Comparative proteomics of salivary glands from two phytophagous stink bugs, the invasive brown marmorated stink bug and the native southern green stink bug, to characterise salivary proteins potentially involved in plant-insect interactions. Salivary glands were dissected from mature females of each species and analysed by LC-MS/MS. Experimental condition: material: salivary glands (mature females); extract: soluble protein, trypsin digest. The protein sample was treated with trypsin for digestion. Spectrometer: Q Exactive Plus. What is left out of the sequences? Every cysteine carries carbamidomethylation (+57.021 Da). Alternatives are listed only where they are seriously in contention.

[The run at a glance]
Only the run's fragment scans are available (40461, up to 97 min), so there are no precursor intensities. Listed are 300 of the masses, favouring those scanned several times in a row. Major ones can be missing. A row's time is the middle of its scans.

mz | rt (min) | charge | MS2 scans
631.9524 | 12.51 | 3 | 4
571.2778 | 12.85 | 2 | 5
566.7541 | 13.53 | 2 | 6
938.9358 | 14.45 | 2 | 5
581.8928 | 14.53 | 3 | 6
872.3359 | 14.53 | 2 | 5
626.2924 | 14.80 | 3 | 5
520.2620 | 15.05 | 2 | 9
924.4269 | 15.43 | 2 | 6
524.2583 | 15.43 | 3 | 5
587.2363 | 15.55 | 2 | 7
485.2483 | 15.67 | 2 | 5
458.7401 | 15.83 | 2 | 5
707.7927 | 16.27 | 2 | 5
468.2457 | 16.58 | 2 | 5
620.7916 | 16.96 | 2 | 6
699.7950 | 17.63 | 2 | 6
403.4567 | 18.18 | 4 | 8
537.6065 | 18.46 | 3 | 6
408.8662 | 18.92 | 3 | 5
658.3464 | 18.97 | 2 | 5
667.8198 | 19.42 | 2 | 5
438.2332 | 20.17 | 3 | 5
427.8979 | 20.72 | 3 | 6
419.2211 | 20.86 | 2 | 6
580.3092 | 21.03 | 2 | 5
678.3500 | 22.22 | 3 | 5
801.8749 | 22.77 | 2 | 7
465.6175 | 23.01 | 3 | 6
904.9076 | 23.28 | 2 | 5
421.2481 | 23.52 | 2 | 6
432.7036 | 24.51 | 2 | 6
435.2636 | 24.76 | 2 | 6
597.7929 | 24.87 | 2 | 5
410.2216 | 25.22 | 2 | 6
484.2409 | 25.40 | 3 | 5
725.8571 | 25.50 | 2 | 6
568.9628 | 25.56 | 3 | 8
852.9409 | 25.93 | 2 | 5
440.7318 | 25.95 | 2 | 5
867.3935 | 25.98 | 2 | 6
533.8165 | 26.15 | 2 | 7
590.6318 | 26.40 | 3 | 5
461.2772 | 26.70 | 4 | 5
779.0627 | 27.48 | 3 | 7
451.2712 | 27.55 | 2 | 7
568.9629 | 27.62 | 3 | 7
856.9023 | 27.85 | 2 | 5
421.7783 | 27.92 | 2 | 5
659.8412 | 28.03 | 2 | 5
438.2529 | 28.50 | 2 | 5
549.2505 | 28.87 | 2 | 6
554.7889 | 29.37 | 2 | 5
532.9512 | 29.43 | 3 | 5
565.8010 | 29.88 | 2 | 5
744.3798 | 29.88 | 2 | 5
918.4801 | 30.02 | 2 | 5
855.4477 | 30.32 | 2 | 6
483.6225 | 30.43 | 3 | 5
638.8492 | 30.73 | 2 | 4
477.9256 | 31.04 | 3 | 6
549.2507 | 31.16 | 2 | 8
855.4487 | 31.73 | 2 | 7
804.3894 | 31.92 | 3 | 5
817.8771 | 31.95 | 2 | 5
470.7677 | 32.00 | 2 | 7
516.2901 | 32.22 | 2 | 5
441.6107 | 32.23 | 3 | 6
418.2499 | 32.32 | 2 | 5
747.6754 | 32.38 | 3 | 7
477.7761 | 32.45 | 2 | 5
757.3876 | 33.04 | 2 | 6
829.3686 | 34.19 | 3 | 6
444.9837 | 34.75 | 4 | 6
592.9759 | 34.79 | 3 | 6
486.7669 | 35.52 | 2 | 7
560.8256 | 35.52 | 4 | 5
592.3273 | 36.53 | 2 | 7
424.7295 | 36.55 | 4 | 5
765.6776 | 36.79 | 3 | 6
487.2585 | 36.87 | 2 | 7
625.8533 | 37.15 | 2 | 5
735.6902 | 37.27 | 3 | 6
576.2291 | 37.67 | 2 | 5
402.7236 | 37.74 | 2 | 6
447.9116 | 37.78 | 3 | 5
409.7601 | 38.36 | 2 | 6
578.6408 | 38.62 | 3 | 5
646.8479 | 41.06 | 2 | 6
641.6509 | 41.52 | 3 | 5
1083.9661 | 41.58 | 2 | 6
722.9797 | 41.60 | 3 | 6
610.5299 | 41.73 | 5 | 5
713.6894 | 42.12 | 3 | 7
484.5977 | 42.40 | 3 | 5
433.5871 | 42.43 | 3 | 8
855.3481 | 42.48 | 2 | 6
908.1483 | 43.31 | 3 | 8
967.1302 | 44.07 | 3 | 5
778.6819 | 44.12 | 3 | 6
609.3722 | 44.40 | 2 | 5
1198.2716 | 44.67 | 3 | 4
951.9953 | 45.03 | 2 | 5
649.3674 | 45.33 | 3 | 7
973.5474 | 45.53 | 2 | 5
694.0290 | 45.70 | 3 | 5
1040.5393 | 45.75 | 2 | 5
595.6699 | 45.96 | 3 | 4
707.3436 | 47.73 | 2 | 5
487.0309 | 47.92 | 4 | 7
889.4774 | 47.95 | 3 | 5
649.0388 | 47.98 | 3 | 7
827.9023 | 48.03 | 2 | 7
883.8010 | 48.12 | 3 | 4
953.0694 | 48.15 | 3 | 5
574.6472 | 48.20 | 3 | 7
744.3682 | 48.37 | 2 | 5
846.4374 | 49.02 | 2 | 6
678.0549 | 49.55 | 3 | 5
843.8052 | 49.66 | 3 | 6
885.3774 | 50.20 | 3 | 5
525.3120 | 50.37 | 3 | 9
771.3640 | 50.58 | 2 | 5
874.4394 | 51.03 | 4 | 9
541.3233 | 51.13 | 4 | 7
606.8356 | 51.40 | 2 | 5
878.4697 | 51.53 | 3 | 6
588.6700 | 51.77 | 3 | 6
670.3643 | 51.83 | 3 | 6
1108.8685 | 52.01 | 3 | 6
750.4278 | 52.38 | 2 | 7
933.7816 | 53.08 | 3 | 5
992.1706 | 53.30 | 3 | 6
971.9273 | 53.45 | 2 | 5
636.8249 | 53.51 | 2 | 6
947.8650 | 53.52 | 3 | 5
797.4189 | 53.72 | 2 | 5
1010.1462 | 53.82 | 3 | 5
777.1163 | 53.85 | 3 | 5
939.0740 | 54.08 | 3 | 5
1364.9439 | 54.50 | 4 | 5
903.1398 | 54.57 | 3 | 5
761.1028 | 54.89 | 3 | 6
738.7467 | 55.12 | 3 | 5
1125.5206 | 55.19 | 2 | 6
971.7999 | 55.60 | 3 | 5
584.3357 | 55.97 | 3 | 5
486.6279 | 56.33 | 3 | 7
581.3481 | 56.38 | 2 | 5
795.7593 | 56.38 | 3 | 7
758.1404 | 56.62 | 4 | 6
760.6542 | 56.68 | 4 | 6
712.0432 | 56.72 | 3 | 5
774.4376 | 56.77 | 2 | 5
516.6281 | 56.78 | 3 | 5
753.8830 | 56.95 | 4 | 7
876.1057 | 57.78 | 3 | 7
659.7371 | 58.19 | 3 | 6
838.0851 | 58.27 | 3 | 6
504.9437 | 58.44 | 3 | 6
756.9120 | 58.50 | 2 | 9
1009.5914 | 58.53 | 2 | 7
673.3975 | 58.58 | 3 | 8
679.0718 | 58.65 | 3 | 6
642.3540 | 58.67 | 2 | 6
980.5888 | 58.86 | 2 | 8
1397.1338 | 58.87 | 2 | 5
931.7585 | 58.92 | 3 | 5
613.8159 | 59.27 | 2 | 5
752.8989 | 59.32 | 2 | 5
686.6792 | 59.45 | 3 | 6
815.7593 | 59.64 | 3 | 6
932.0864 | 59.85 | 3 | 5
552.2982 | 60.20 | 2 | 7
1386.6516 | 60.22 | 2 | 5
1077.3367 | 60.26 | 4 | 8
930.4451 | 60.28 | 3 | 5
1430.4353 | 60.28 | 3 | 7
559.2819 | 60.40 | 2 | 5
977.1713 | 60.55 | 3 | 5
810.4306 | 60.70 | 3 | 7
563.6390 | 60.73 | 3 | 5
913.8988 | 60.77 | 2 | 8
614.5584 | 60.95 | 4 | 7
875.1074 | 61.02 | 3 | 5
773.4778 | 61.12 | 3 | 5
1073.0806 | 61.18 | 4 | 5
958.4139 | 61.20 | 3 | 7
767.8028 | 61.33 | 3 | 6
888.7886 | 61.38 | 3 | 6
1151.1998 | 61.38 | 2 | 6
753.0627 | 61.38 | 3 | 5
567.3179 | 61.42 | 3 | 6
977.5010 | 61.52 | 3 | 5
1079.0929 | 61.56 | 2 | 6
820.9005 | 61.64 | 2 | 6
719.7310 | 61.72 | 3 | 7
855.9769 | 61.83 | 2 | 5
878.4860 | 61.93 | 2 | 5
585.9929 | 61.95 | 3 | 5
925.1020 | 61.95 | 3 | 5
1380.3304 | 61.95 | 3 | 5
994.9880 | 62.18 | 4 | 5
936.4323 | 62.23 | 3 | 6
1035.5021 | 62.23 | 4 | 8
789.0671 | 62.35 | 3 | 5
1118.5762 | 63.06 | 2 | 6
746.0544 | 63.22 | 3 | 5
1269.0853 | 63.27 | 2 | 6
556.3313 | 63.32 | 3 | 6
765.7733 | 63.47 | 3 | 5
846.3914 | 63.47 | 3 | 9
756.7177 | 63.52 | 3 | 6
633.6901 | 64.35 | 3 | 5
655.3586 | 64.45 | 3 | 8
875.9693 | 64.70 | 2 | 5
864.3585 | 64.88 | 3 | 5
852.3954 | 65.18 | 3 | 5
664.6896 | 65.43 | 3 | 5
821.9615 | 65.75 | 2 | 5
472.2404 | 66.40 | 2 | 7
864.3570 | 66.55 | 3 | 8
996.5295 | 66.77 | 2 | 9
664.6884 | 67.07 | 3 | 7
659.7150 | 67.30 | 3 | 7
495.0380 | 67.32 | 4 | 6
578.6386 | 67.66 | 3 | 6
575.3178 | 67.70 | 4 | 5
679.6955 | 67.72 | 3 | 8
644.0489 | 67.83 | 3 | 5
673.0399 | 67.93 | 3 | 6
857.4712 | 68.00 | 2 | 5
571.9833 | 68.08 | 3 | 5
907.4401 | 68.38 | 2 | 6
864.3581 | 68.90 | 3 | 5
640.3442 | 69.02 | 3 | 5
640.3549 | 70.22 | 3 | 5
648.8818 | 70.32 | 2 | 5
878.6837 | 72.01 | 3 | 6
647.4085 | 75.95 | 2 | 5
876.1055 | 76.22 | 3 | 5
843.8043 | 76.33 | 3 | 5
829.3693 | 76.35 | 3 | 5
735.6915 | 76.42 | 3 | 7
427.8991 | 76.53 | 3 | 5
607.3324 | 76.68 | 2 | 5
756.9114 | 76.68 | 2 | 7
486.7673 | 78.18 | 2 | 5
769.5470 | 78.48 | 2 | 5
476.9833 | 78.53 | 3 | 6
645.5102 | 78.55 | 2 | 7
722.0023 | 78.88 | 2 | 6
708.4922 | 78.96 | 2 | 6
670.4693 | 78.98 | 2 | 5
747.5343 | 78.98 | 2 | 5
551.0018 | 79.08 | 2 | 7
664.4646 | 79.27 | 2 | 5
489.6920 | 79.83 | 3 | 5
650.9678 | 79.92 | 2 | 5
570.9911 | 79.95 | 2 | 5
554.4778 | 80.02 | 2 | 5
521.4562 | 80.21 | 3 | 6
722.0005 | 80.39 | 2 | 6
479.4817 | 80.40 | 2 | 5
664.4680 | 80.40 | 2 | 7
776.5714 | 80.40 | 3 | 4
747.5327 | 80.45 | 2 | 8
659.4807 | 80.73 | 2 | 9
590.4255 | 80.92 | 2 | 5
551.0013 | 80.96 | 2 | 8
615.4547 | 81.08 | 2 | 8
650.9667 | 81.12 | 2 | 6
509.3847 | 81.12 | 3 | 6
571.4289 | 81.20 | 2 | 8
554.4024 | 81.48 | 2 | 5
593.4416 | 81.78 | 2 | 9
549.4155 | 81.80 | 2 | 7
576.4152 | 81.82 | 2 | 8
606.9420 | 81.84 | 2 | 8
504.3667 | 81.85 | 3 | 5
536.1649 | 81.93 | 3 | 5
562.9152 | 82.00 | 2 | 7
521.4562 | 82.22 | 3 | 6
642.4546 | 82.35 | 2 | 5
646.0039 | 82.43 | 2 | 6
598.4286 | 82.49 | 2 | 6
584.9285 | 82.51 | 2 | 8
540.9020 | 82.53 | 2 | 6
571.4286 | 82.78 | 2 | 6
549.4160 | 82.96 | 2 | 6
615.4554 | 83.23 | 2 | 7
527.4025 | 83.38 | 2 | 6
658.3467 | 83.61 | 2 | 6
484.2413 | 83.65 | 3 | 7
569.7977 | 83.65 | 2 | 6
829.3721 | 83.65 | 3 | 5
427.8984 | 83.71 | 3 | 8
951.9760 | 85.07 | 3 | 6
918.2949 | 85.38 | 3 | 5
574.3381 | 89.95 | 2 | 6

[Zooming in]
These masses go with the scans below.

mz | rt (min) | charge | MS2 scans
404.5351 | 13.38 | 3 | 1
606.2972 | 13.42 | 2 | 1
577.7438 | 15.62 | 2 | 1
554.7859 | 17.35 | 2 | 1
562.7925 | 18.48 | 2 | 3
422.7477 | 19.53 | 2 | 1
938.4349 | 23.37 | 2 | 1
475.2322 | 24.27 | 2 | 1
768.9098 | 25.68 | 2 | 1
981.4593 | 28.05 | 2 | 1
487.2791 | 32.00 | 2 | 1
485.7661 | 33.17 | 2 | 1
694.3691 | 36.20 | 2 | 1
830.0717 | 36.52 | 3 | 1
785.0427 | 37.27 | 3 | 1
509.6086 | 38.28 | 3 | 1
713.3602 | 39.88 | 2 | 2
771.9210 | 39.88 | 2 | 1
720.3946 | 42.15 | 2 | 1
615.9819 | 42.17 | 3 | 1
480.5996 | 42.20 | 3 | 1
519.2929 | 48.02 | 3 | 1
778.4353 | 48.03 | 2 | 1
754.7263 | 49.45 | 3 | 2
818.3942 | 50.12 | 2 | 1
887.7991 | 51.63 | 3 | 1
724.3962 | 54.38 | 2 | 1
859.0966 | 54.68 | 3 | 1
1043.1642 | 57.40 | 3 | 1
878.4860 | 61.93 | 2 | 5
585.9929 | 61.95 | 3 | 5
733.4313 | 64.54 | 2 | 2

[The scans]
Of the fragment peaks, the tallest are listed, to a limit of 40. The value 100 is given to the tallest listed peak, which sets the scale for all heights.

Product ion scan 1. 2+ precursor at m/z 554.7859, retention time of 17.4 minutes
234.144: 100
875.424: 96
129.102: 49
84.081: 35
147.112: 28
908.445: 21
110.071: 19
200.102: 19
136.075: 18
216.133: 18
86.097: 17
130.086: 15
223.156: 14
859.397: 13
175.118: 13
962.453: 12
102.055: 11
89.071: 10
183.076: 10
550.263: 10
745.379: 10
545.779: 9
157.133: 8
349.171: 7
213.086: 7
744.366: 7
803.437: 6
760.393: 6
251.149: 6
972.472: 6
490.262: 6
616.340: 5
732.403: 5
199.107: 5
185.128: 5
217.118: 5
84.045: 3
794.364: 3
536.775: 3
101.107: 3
Fragment matches: Imm-K-NH3 84.081; Imm-L/I 86.097; Imm-K 101.107; a1 102.055; y1-H2O 129.102; y1-NH3 130.086; Imm-Y 136.075; y1 147.112; b2-H2O 213.086; y2-H2O 216.133; y2-NH3 217.118; y2 234.144; y3 349.171; y8^2 490.262; parent-H2O^2 545.779; b4 550.263; a6 732.403; b6 760.393; b7 875.424; b8 962.453
Proposed sequence: (ac)-STYRPIDSK
Reliability: 0.90
Other candidates: none close

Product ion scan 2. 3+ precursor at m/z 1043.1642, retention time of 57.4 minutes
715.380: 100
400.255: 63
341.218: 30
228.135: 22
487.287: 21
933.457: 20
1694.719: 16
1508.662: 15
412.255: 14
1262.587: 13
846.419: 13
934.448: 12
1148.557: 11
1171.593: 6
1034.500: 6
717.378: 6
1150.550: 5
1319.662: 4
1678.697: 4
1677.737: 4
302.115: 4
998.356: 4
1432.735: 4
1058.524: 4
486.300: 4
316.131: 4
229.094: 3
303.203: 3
Fragment matches: b2 228.135; internal NN 229.094; internal WD 302.115; y3 303.203; internal SMP 316.131; b3 341.218; y4 400.255; b4 412.255; y5 487.287; y7 715.380; y8 846.419; y9 933.457; y10 1034.500; b12 1171.593; y12 1262.587; y14 1508.662; y15 1694.719
Proposed sequence: NLLATGASNSEIFIWDMNNTSMPMSPGVK as its M+2 isotope
Reliability: 0.98
Other candidates: none close

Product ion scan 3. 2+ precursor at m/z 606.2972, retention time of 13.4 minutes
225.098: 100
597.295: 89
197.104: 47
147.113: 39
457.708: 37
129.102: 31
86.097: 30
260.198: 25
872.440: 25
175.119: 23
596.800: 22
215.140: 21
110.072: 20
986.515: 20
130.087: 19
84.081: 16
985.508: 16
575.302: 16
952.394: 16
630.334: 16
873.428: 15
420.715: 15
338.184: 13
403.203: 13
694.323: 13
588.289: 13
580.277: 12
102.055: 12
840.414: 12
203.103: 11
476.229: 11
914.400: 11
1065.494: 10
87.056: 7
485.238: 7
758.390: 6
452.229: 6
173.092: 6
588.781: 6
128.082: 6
Fragment matches: Imm-K-NH3 84.081; Imm-L/I 86.097; a1 102.055; Imm-H 110.072; y1-H2O 129.102; y1-NH3 130.087; y1 147.113; a2 215.140; y2 260.198; y7^2 420.715; y8-H2O^2 476.229; y8^2 485.238; y5 575.302; parent-H2O^2 597.295; b6 694.323; y7 840.414; b8 952.394; b9 1065.494
Proposed sequence: ELEHQGEELK
Reliability: 0.99
Other candidates: none close

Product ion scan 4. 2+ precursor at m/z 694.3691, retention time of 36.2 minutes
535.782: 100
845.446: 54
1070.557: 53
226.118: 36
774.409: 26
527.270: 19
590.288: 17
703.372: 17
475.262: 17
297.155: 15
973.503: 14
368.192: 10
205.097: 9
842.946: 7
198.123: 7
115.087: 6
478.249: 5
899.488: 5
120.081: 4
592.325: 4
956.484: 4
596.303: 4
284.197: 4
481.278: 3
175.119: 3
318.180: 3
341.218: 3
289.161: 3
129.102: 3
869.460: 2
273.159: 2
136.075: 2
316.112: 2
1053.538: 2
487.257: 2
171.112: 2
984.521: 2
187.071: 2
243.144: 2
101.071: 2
Fragment matches: nothing assigned
Proposed sequence: unassigned

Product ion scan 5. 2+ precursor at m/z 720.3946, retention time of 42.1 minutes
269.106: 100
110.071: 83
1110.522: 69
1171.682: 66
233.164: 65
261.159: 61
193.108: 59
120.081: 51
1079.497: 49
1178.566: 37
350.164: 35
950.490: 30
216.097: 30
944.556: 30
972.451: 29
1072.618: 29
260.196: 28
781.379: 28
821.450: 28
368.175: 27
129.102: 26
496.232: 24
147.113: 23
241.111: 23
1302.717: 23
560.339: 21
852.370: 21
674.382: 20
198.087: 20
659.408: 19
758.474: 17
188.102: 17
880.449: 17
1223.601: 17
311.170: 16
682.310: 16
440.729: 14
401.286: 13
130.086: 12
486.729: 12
Fragment matches: Imm-H 110.071; y1-H2O 129.102; y1-NH3 130.086; y1 147.113; a2 241.111; y2 260.196; b2 269.106; b3-H2O 350.164; b3 368.175; b7^2 440.729; b4 496.232; y5 560.339; y6 659.408; b5 682.310; y7 758.474; b6 781.379; b7 880.449; y8 944.556; y9 1072.618; y10 1171.682; y11 1302.717
Proposed sequence: HMVQWVVSNVLK
Reliability: 0.99
Other candidates: none close
Probably co-isolated: LFVGGLSWETSDK (2+, m/z 719.86): b2 261.159; b7 674.382; y7 852.370; y10 1079.497; y11 1178.566

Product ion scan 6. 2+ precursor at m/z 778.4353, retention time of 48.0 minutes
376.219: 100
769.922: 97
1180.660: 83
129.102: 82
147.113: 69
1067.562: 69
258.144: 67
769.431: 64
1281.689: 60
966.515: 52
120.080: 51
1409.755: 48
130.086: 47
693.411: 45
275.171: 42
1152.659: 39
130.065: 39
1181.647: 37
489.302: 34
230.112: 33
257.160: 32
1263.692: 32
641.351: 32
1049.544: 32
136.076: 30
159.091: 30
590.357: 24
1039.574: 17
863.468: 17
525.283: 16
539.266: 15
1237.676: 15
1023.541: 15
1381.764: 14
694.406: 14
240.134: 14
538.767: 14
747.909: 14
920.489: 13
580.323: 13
Fragment matches: Imm-F 120.080; y1-H2O 129.102; y1-NH3 130.086; Imm-Y 136.076; y1 147.113; Imm-W 159.091; internal TQ 230.112; y2-H2O 257.160; y2-NH3 258.144; y2 275.171; y3 376.219; y4 489.302; b8-H2O^2 525.283; b4 580.323; y5 590.357; b10^2 641.351; b5 693.411; parent-H2O^2 769.431; parent-NH3^2 769.922; y7 863.468; b7 966.515; a8 1039.574; b8-H2O 1049.544; b8 1067.562; a9 1152.659; b9 1180.660; b10-H2O 1263.692; b10 1281.689; y11-H2O 1381.764; b11 1409.755
Proposed sequence: RYFLLSWTLTQK
Reliability: 0.99
Other candidates: none close

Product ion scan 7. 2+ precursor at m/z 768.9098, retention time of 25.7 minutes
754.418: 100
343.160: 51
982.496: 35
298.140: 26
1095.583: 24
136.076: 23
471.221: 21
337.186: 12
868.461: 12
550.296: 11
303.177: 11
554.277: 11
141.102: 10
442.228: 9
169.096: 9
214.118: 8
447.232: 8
Fragment matches: b2 214.118; y2 303.177; b3 343.160; b4 442.228; y4 447.232; y7 754.418; y8 868.461; y9 982.496; y10 1095.583
Proposed sequence: VNEVLNNPPLGSQR
Reliability: 0.99
Other candidates: none close

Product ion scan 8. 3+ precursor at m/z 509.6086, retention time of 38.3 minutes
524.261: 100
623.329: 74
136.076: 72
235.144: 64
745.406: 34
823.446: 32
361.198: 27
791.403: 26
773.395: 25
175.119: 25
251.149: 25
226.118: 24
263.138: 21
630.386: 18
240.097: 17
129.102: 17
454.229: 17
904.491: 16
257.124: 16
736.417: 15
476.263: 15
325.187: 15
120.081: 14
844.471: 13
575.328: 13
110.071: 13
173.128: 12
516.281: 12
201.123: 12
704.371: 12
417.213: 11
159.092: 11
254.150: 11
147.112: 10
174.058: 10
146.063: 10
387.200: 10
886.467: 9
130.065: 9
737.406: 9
Fragment matches: Imm-H 110.071; Imm-Y 136.076; Imm-W 159.092; internal SL-CO 173.128; y1 175.119; internal SL 201.123; internal PQ 226.118; internal VY-CO 235.144; b2 251.149; internal VY 263.138; internal PQV 325.187; y2 361.198; b7-H2O^2 387.200; internal PQVE 454.229; b4 476.263; y3 524.261; b5 575.328; y4 623.329; b6 704.371; y5 736.417; b7-H2O 773.395; b7 791.403; y6 823.446; b8 904.491
Proposed sequence: LHPQVESLVYWR
Reliability: 0.99
Other candidates: none close

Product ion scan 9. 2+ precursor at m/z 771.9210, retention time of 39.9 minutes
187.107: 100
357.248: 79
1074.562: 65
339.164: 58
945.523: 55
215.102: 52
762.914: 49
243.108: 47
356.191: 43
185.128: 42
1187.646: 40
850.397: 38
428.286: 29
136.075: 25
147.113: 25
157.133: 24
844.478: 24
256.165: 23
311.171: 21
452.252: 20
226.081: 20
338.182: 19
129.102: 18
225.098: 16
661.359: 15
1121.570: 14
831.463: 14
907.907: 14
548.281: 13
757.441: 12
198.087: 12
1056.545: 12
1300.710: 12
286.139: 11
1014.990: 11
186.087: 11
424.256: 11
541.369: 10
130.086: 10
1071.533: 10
Fragment matches: y1-H2O 129.102; y1-NH3 130.086; y1 147.113; internal LA-CO 157.133; internal LA 185.128; b2-H2O 225.098; b2-NH3 226.081; b2 243.108; b3-H2O 338.182; b3-NH3 339.164; b3 356.191; y3 357.248; y4 428.286; b4-NH3 452.252; y5 541.369; y7 757.441; parent-H2O^2 762.914; y8 844.478; y9 945.523; y10-H2O 1056.545; y10 1074.562; y11 1187.646
Proposed sequence: QNLLETSSELAPLK
Reliability: 0.99
Other candidates: none close

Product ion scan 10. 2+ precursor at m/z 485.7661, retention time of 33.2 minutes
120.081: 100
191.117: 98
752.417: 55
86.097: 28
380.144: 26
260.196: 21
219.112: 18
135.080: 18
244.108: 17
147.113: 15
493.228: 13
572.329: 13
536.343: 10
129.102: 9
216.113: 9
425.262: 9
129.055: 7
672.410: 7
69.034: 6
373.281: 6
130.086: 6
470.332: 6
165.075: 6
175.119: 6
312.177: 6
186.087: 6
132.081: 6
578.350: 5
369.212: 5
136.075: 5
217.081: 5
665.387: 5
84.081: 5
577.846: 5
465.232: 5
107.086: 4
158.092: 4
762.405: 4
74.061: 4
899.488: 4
Fragment matches: Imm-K-NH3 84.081; Imm-L/I 86.097; Imm-F 120.081; y1-H2O 129.102; y1-NH3 130.086; Imm-Y 136.075; y1 147.113; a2 191.117; internal SE 217.081; b2 219.112; y2 260.196; y3 373.281; internal SEY 380.144; internal SEYI 493.228; y4 536.343; y5 665.387; y6 752.417; y7 899.488
Proposed sequence: AFSEYIIK
Reliability: 0.99
Other candidates: none close

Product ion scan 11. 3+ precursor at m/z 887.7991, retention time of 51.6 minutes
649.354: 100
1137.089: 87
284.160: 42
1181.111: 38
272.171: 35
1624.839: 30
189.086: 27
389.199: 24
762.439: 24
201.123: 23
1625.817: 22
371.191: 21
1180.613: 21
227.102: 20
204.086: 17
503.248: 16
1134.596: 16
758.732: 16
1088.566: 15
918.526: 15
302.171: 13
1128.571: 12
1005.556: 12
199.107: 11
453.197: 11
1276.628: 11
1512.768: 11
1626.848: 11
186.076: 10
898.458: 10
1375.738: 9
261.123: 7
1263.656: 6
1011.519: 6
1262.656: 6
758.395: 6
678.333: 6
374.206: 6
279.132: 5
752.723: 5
Fragment matches: nothing assigned
Proposed sequence: unknown

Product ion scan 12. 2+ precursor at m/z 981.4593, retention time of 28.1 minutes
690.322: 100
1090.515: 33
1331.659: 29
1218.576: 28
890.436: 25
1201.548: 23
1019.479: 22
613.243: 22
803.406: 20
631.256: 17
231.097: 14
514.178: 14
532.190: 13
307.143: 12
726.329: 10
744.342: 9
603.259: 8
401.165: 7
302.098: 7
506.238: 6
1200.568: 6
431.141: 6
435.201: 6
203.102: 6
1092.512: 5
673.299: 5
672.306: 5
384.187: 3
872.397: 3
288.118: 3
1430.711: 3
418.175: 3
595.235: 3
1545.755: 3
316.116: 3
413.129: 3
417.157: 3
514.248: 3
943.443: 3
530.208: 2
Fragment matches: nothing assigned
Proposed sequence: unknown

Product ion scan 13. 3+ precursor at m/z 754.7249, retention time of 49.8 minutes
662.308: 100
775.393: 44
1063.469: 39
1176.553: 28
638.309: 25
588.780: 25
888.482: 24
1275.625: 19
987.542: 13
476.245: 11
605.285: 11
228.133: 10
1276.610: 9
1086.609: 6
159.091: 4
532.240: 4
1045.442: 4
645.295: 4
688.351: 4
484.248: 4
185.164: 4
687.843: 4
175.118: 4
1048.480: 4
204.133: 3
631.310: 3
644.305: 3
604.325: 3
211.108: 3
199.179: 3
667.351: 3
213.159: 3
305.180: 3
Fragment matches: internal IV-CO 185.164; y2 204.133; b2-NH3 211.108; internal IV 213.159; b2 228.133; y3 305.180; y5 476.245; b5 484.248; y6 605.285; b6 631.310; y7-H2O 644.305; y7 662.308; y8 775.393; y9 888.482; y10 987.542; b10-H2O 1045.442; b10 1063.469; y11 1086.609; b11 1176.553; b12 1275.625
Proposed sequence: VQAGQFTDSEIVVLLGENGTGK
Reliability: 0.99
Other candidates: none close

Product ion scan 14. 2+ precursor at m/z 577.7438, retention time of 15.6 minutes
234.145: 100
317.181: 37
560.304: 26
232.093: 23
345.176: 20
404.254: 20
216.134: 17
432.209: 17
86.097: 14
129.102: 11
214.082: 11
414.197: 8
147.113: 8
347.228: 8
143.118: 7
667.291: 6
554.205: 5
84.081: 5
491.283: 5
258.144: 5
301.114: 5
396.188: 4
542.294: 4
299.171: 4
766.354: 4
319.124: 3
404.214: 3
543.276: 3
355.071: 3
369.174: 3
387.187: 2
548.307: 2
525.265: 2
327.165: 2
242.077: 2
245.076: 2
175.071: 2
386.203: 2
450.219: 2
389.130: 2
Fragment matches: Imm-K-NH3 84.081; Imm-L/I 86.097; y1-H2O 129.102; y1 147.113; a3 232.093; b3-H2O 242.077; b4 389.130; y4 554.205; y5 667.291; y6 766.354
Proposed sequence: GSDEVLSCCK
Reliability: 0.90
Other candidates: none close

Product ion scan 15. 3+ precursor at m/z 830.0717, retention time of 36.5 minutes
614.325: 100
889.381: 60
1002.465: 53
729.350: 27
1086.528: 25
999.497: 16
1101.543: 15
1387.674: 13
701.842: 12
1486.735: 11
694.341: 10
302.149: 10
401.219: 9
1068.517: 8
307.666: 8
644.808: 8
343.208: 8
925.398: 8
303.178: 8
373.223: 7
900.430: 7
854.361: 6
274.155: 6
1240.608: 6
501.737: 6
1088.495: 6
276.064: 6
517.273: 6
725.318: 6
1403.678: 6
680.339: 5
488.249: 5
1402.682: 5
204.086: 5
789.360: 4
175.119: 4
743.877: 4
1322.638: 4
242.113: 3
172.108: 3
Fragment matches: y3^2 172.108; y1 175.119; internal SPG 242.113; internal CD 276.064; internal PGF 302.149; y6^2 307.666; y3 343.208; internal PGFV 401.219; y9^2 501.737; y5 517.273; y6 614.325; y12-NH3^2 644.808; b13^2 694.341; y13^2 701.842; y7 729.350; b14^2 743.877; y8 889.381; b8 900.430; b9 999.497; y9 1002.465; b10-H2O 1068.517; b10 1086.528; y10 1101.543; b12 1240.608; b13 1387.674; y13 1402.682; y13 iso1 1403.678; b14 1486.735
Proposed sequence: LKGVEEEDVSPGFVLCDPSSPAR
Reliability: 0.99
Other candidates: none close

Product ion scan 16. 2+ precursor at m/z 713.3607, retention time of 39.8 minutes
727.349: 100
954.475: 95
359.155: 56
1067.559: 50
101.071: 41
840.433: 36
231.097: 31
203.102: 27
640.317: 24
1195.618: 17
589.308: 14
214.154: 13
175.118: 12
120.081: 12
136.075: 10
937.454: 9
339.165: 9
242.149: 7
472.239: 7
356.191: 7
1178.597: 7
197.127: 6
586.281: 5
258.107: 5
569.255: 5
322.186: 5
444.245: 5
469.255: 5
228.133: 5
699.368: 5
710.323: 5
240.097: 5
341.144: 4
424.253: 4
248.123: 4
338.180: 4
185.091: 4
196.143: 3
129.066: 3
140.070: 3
Fragment matches: Imm-Q 101.071; Imm-F 120.081; y1 175.118; a2 203.102; internal QI-CO 214.154; internal IN 228.133; b2 231.097; internal EQ-H2O 240.097; internal QI 242.149; internal EQ 258.107; y2 322.186; b3-H2O 341.144; internal QIN 356.191; b3 359.155; a4 444.245; y3 469.255; b4 472.239; b5-NH3 569.255; b5 586.281; y10-H2O^2 589.308; y5 640.317; b6 699.368; y6-NH3 710.323; y6 727.349; y7 840.433; y8-NH3 937.454; y8 954.475; y9 1067.559; y10-NH3 1178.597; y10 1195.618
Proposed sequence: TEQINISGNFFR
Reliability: 0.99
Other candidates: none close

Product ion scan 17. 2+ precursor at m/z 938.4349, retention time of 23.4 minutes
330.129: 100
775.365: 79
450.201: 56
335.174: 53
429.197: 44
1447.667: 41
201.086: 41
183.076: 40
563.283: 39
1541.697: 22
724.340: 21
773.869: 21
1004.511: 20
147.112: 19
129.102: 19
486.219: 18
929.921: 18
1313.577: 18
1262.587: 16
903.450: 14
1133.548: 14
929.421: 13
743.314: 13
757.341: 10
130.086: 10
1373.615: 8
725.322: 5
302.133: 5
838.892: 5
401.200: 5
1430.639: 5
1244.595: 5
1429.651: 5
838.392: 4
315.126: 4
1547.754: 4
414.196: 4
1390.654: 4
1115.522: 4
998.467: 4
Fragment matches: nothing assigned
Proposed sequence: no reliable match

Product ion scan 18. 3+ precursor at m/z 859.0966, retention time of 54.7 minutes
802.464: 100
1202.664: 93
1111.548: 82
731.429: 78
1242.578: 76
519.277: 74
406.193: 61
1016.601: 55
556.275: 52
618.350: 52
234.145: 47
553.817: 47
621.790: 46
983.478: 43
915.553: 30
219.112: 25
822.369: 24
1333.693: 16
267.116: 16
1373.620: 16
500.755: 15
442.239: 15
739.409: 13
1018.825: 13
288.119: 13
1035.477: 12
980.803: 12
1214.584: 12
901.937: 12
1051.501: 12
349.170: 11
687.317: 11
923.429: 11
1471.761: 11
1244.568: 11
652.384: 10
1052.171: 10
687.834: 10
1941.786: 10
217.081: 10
Fragment matches: internal SE 217.081; y2 234.145; internal GET 288.119; y3 349.170; y4 406.193; b4 442.239; y5 519.277; b10^2 556.275; y6 618.350; b11^2 621.790; b6 652.384; b12^2 687.317; y7 731.429; b7 739.409; y8 802.464; b15-NH3^2 822.369; y9 915.553; b9 983.478; y10 1016.601; b10 1111.548; y12 1202.664; a11 1214.584; b11 1242.578; y13 1333.693; b12 1373.620
Proposed sequence: VADRPLSEDQMMGETLALVIGDSK
Reliability: 0.99
Other candidates: none close

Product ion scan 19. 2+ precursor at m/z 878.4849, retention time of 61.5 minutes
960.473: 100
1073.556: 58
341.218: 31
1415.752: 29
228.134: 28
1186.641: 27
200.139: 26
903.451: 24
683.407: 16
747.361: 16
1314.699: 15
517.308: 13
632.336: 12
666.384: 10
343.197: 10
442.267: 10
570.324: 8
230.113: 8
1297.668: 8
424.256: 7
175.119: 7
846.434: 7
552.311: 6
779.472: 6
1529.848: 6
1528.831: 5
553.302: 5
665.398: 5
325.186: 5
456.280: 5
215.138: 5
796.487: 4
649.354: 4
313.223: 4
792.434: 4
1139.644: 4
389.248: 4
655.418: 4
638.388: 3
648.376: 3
Fragment matches: y1 175.119; a2 200.139; internal LT 215.138; b2 228.134; internal TQ 230.113; a3 313.223; internal LTQ-H2O 325.186; b3 341.218; internal LTQ 343.197; y3 389.248; b4-H2O 424.256; b4 442.267; internal LLTQ 456.280; y4 517.308; b5-H2O 552.311; b5-NH3 553.302; b5 570.324; y5 632.336; b6-H2O 665.398; b6-NH3 666.384; b6 683.407; y6 747.361; b7-NH3 779.472; b7 796.487; y7 846.434; y8 903.451; y9 960.473; y10 1073.556; y11 1186.641; y12-NH3 1297.668; y12 1314.699; y13 1415.752; y14 1528.831
Proposed sequence: NLLTQLLGGVDDQTLR
Reliability: 0.99
Other candidates: none close

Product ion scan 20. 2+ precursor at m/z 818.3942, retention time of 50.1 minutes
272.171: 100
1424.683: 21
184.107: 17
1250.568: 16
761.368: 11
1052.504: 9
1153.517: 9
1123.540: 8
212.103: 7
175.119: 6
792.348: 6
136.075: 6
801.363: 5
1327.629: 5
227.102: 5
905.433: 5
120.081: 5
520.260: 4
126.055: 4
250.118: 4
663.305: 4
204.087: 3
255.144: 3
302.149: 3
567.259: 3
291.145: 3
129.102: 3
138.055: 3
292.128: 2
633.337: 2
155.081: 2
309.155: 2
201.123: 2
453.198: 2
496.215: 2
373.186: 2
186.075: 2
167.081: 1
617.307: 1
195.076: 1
Fragment matches: Imm-F 120.081; internal PG 155.081; y1 175.119; a2 184.107; b2-NH3 195.076; b2 212.103; y2-NH3 255.144; y2 272.171; b3-H2O 291.145; b3-NH3 292.128; internal PGF 302.149; b3 309.155; internal PGFA 373.186; b5-NH3 496.215; b6-NH3 567.259; internal PPGFAF 617.307; internal PGFAFI 633.337; y5 663.305; y13^2 761.368; y6 792.348; y7 905.433; y8 1052.504; y9 1123.540; y11 1327.629; y12 1424.683
Proposed sequence: NPPGFAFIEFEDPR
Reliability: 0.99
Other candidates: none close

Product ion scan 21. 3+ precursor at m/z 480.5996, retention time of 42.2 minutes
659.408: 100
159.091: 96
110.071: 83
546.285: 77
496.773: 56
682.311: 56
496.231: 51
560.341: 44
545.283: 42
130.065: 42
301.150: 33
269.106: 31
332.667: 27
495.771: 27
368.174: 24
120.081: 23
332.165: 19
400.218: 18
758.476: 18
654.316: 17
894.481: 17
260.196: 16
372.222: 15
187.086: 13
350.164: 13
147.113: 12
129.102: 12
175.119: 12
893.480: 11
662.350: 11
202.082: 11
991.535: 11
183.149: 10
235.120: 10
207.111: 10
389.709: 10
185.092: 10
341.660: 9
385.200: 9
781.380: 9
Same neutral mass as scan 5, in a different charge state and at about the same time. The peaks in common include scan 5's b4, b5, b6, y1, y2, y5, y6 and y7.
Fragment matches: Imm-H 110.071; y1-H2O 129.102; y1 147.113; Imm-W 159.091; internal SN 202.082; y2 260.196; b2 269.106; internal VSN 301.150; b5^2 341.660; b3-H2O 350.164; b3 368.174; internal VVSN 400.218; b4 496.231; y5 560.341; a5 654.316; y6 659.408; b5 682.311; y7 758.476; b6 781.380
Proposed sequence: HMVQWVVSNVLK
Reliability: 0.99
Other candidates: none close

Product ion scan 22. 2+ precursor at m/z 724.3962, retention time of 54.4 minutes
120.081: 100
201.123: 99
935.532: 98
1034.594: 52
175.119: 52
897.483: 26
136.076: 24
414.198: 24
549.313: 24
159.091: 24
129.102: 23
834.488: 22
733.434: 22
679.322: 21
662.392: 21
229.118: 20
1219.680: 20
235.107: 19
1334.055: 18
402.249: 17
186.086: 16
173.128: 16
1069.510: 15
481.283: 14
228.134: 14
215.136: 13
Fragment matches: Imm-F 120.081; y1 175.119; internal GQ 186.086; a2 201.123; internal QV 228.134; b2 229.118; y4 402.249; b4 414.198; y5 549.313; y6 662.392; y7 733.434; y8 834.488; y9 935.532; y10 1034.594; y12 1219.680
Proposed sequence: DIGQVTTALFGLGR
Reliability: 0.99
Other candidates: none close

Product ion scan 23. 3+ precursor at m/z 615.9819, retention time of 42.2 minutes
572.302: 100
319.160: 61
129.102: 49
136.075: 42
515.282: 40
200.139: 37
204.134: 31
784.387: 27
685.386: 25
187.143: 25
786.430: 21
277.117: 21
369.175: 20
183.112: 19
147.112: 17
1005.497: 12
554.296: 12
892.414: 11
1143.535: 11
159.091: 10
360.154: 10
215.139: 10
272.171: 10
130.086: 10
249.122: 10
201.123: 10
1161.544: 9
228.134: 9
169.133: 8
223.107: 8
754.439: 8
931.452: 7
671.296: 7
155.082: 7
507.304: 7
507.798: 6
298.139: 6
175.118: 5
Fragment matches: y1-H2O 129.102; y1-NH3 130.086; Imm-Y 136.075; y1 147.112; internal GP 155.082; internal TI-CO 187.143; y2 204.134; internal TI 215.139; b4-NH3^2 277.117; y3 319.160; internal GPVN(deam) 369.175; y5 515.282; y6 572.302; b5 671.296; y7 685.386; b6 784.387; y8 786.430; b7 931.452; b9-H2O 1143.535; b9 1161.544
Proposed sequence: YKYDTIFETLGPVN(deam)GK
Reliability: 0.99
Other candidates: none close

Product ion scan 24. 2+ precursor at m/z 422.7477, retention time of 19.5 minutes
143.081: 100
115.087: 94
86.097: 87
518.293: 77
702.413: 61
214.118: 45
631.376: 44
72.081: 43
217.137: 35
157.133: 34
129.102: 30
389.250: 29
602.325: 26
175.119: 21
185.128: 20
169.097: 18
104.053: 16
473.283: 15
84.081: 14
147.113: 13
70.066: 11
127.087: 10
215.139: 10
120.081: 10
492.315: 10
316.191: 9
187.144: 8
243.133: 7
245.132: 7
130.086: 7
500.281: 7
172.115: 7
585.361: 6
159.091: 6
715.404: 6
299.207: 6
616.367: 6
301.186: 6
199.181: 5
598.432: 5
Fragment matches: Imm-L/I 86.097; a2 115.087; b2 143.081; internal AL-CO 157.133; y1 175.119; internal AL 185.128; internal TI-CO 187.144; b3 214.118; internal TI 215.139; internal LE 243.133; y5^2 316.191; y3 389.250; y4-H2O 500.281; y4 518.293; y5 631.376; y6 702.413
Proposed sequence: AAALETIR
Reliability: 0.99
Other candidates: none close

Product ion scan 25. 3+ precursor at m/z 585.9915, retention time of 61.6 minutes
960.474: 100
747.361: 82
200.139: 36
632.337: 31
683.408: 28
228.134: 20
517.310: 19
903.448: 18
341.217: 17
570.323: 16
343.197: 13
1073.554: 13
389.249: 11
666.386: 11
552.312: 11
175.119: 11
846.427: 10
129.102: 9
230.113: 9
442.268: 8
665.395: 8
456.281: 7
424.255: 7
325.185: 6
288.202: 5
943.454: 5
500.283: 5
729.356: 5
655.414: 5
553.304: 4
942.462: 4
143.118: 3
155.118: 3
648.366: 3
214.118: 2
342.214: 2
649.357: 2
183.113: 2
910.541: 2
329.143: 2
Same neutral mass as scan 19, at another charge and at about the same time. The peaks in common include scan 19's y3, y4, y5, y6, y7, y8, y9 and y10.
Fragment matches: y1 175.119; a2 200.139; internal GGV 214.118; b2 228.134; internal TQ 230.113; y2 288.202; internal LTQ-H2O 325.185; internal GGVD 329.143; b3 341.217; internal LTQ 343.197; y3 389.249; b4-H2O 424.255; b4 442.268; internal LLTQ 456.281; y4-NH3 500.283; y4 517.310; b5-H2O 552.312; b5 570.323; y5 632.337; a6 655.414; b6-H2O 665.395; b6-NH3 666.386; b6 683.408; y6-H2O 729.356; y6 747.361; y7 846.427; y8 903.448; b9 910.541; y9-H2O 942.462; y9-NH3 943.454; y9 960.474; y10 1073.554
Proposed sequence: NLLTQLLGGVDDQTLR
Reliability: 0.99
Other candidates: none close

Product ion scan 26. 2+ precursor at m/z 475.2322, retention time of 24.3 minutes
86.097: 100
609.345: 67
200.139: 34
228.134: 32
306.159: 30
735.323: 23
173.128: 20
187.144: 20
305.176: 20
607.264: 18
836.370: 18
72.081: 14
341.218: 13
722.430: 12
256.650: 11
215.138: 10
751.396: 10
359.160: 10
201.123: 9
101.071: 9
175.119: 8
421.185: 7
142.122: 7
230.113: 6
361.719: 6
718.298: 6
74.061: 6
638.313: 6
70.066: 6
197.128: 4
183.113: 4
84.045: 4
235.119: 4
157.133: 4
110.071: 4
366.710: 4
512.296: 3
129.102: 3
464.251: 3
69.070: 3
Fragment matches: Imm-T 74.061; Imm-Q-NH3 84.045; Imm-L/I 86.097; Imm-Q 101.071; y1 175.119; a2 187.144; b2-H2O 197.128; b2 215.138; internal TQ 230.113; y2 306.159; y5-H2O^2 359.160; y3 421.185; y4 607.264; y5-NH3 718.298; y5 735.323; y6 836.370
Proposed sequence: ITQWDMR
Reliability: 0.99
Other candidates: none close

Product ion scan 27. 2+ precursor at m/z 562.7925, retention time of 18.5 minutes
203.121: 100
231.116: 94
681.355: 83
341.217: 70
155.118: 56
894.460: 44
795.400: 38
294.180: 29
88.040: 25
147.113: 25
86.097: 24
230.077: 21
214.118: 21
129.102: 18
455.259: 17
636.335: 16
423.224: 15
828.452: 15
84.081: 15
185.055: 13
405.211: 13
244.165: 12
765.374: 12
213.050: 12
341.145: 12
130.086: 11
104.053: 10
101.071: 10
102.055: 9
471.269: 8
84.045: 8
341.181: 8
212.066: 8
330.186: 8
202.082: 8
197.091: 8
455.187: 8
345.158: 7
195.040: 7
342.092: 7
Fragment matches: Imm-E-H2O 84.045; Imm-K-NH3 84.081; Imm-E 102.055; Imm-M 104.053; y1-H2O 129.102; y1-NH3 130.086; y1 147.113; a2 203.121; internal VN 214.118; b2 231.116; y2 244.165; b3 330.186; internal NPE 341.145; y6^2 341.181; y3 341.217; internal MVN 345.158; internal NPEN 455.187; y4 455.259; y6 681.355; y7 795.400; y8 894.460
Proposed sequence: VMVNPENPPK
Reliability: 0.99
Other candidates: none close

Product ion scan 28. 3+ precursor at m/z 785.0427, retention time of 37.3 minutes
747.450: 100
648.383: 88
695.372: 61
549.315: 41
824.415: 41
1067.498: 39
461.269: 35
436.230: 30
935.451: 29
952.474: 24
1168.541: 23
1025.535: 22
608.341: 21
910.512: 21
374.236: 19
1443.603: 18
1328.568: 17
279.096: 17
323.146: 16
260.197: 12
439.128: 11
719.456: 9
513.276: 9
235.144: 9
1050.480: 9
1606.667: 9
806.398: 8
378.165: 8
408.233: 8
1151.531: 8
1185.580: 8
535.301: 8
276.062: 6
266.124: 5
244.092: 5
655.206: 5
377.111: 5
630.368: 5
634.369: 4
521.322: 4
Fragment matches: internal DQ 244.092; y2 260.197; b3 266.124; internal DC 276.062; internal YD 279.096; b4 323.146; y3 374.236; internal DCT 377.111; internal VYD 378.165; a5 408.233; b5 436.230; internal YDC 439.128; y4 461.269; b10^2 513.276; a6 521.322; b6 549.315; y5 608.341; b7-H2O 630.368; b7 648.383; y6 695.372; a8 719.456; b8 747.450; y7-H2O 806.398; y7 824.415; b9 910.512; y8-NH3 935.451; y8 952.474; b10 1025.535; y9-NH3 1050.480; y9 1067.498; y10-NH3 1151.531; y10 1168.541; b11 1185.580; y11 1328.568; y12 1443.603; y13 1606.667
Proposed sequence: GAHGIIVVYDCTDQESFSNLK
Reliability: 0.99
Other candidates: none close

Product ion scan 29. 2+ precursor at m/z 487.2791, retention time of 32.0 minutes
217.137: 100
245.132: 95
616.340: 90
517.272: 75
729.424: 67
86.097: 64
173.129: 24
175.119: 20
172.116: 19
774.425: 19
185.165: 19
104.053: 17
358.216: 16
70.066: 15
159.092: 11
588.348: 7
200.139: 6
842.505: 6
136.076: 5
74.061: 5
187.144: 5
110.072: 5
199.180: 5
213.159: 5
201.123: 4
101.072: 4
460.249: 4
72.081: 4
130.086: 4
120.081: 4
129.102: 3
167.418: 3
Fragment matches: Imm-V 72.081; Imm-L/I 86.097; Imm-M 104.053; y1 175.119; internal IV-CO 185.165; internal IV 213.159; a2 217.137; b2 245.132; b3 358.216; y4 460.249; y5 517.272; y6 616.340; y7 729.424; y8 842.505
Proposed sequence: MLIVGGIDR
Reliability: 0.99
Other candidates: none close

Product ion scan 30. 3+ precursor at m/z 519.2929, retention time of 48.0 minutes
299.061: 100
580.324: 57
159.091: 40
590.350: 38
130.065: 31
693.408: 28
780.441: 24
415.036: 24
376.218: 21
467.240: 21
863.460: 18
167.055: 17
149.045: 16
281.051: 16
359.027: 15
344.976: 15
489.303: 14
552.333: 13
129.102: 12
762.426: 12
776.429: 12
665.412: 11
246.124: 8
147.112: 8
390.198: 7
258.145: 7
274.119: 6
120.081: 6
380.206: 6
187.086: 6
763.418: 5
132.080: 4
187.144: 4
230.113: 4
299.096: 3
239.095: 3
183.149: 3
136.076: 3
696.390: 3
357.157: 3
Same neutral mass as scan 6, at another charge and at about the same time. The peaks in common include scan 6's b4, b5, y1, y3, y4, y5 and y7.
Fragment matches: Imm-F 120.081; y1-H2O 129.102; Imm-Y 136.076; y1 147.112; Imm-W 159.091; internal TQ 230.113; internal SW-CO 246.124; y2-NH3 258.145; internal SW 274.119; y3 376.218; y6-NH3^2 380.206; b3 467.240; y4 489.303; a4 552.333; b4 580.324; y5 590.350; a5 665.412; b5 693.408; b6-H2O 762.426; b6-NH3 763.418; y6 776.429; b6 780.441; y7 863.460
Proposed sequence: RYFLLSWTLTQK
Reliability: 0.99
Other candidates: none close

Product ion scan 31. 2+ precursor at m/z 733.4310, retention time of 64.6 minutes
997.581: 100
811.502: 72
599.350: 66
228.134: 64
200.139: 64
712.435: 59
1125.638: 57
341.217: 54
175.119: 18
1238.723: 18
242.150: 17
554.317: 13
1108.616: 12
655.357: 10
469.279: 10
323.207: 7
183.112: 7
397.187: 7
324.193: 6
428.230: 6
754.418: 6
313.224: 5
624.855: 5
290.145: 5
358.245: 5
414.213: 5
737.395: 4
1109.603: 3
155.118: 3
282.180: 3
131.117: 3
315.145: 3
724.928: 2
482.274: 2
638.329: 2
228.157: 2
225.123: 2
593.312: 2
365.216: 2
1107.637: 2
Fragment matches: y1 175.119; a2 200.139; b2 228.134; internal LQ 242.150; y2 290.145; a3 313.224; internal QW 315.145; b3-H2O 323.207; b3-NH3 324.193; b3 341.217; internal QWV 414.213; internal LQW 428.230; b4 469.279; y9-H2O^2 554.317; y5 599.350; b5-NH3 638.329; b5 655.357; y6 712.435; b6-NH3 737.395; b6 754.418; y7 811.502; y8 997.581; y9-H2O 1107.637; y9-NH3 1108.616; y9 1125.638; y10 1238.723
Proposed sequence: NLLQWVLPVIDR
Reliability: 0.99
Other candidates: none close

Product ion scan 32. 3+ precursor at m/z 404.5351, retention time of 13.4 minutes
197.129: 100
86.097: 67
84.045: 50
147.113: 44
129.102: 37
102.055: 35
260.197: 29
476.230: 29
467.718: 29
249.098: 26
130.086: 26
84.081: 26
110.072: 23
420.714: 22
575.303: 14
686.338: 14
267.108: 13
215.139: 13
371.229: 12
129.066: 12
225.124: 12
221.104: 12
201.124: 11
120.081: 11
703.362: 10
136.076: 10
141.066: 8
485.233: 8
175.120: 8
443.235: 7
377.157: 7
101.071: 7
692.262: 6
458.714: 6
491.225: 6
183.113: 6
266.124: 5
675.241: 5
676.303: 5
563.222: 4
The same neutral mass as scan 3, at another charge and at about the same time. Recurring here: scan 3's y1, y2, y5, y7^2 and y8^2.
Fragment matches: Imm-E-H2O 84.045; Imm-K-NH3 84.081; Imm-L/I 86.097; Imm-Q 101.071; a1 102.055; Imm-H 110.072; y1-H2O 129.102; y1-NH3 130.086; y1 147.113; a2 215.139; b2-H2O 225.124; internal EH-H2O 249.098; y2 260.197; internal HQ 266.124; internal EH 267.108; y3-H2O 371.229; y7^2 420.714; y8-H2O^2 476.230; y8^2 485.233; b4-H2O 491.225; y5 575.303; b6-H2O 676.303; y6-NH3 686.338; y6 703.362
Proposed sequence: ELEHQGEELK
Reliability: 0.99
Other candidates: none close

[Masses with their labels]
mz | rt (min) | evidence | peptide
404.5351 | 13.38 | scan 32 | ELEHQGEELK
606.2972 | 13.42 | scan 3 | ELEHQGEELK
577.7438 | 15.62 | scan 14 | GSDEVLSCCK
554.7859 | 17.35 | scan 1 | (ac)-STYRPIDSK
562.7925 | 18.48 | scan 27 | VMVNPENPPK
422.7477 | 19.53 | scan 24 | AAALETIR
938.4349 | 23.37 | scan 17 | unknown
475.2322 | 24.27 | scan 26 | ITQWDMR
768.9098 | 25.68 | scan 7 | VNEVLNNPPLGSQR
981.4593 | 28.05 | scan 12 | unknown
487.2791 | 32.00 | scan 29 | MLIVGGIDR
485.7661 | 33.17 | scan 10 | AFSEYIIK
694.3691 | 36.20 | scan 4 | unknown
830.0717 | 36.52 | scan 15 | LKGVEEEDVSPGFVLCDPSSPAR
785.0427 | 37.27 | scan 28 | GAHGIIVVYDCTDQESFSNLK
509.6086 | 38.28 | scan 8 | LHPQVESLVYWR
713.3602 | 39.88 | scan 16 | TEQINISGNFFR
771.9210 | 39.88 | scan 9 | QNLLETSSELAPLK
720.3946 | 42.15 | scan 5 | HMVQWVVSNVLK
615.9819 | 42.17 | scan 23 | YKYDTIFETLGPVN(deam)GK
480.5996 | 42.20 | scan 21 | HMVQWVVSNVLK
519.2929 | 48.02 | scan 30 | RYFLLSWTLTQK
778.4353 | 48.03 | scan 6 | RYFLLSWTLTQK
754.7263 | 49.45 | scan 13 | VQAGQFTDSEIVVLLGENGTGK
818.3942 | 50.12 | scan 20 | NPPGFAFIEFEDPR
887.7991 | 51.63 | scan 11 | unknown
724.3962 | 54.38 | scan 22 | DIGQVTTALFGLGR
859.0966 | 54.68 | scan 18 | VADRPLSEDQMMGETLALVIGDSK
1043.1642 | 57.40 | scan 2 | NLLATGASNSEIFIWDMNNTSMPMSPGVK as its M+2 isotope
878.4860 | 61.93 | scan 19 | NLLTQLLGGVDDQTLR
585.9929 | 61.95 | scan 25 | NLLTQLLGGVDDQTLR
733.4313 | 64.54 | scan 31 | NLLQWVLPVIDR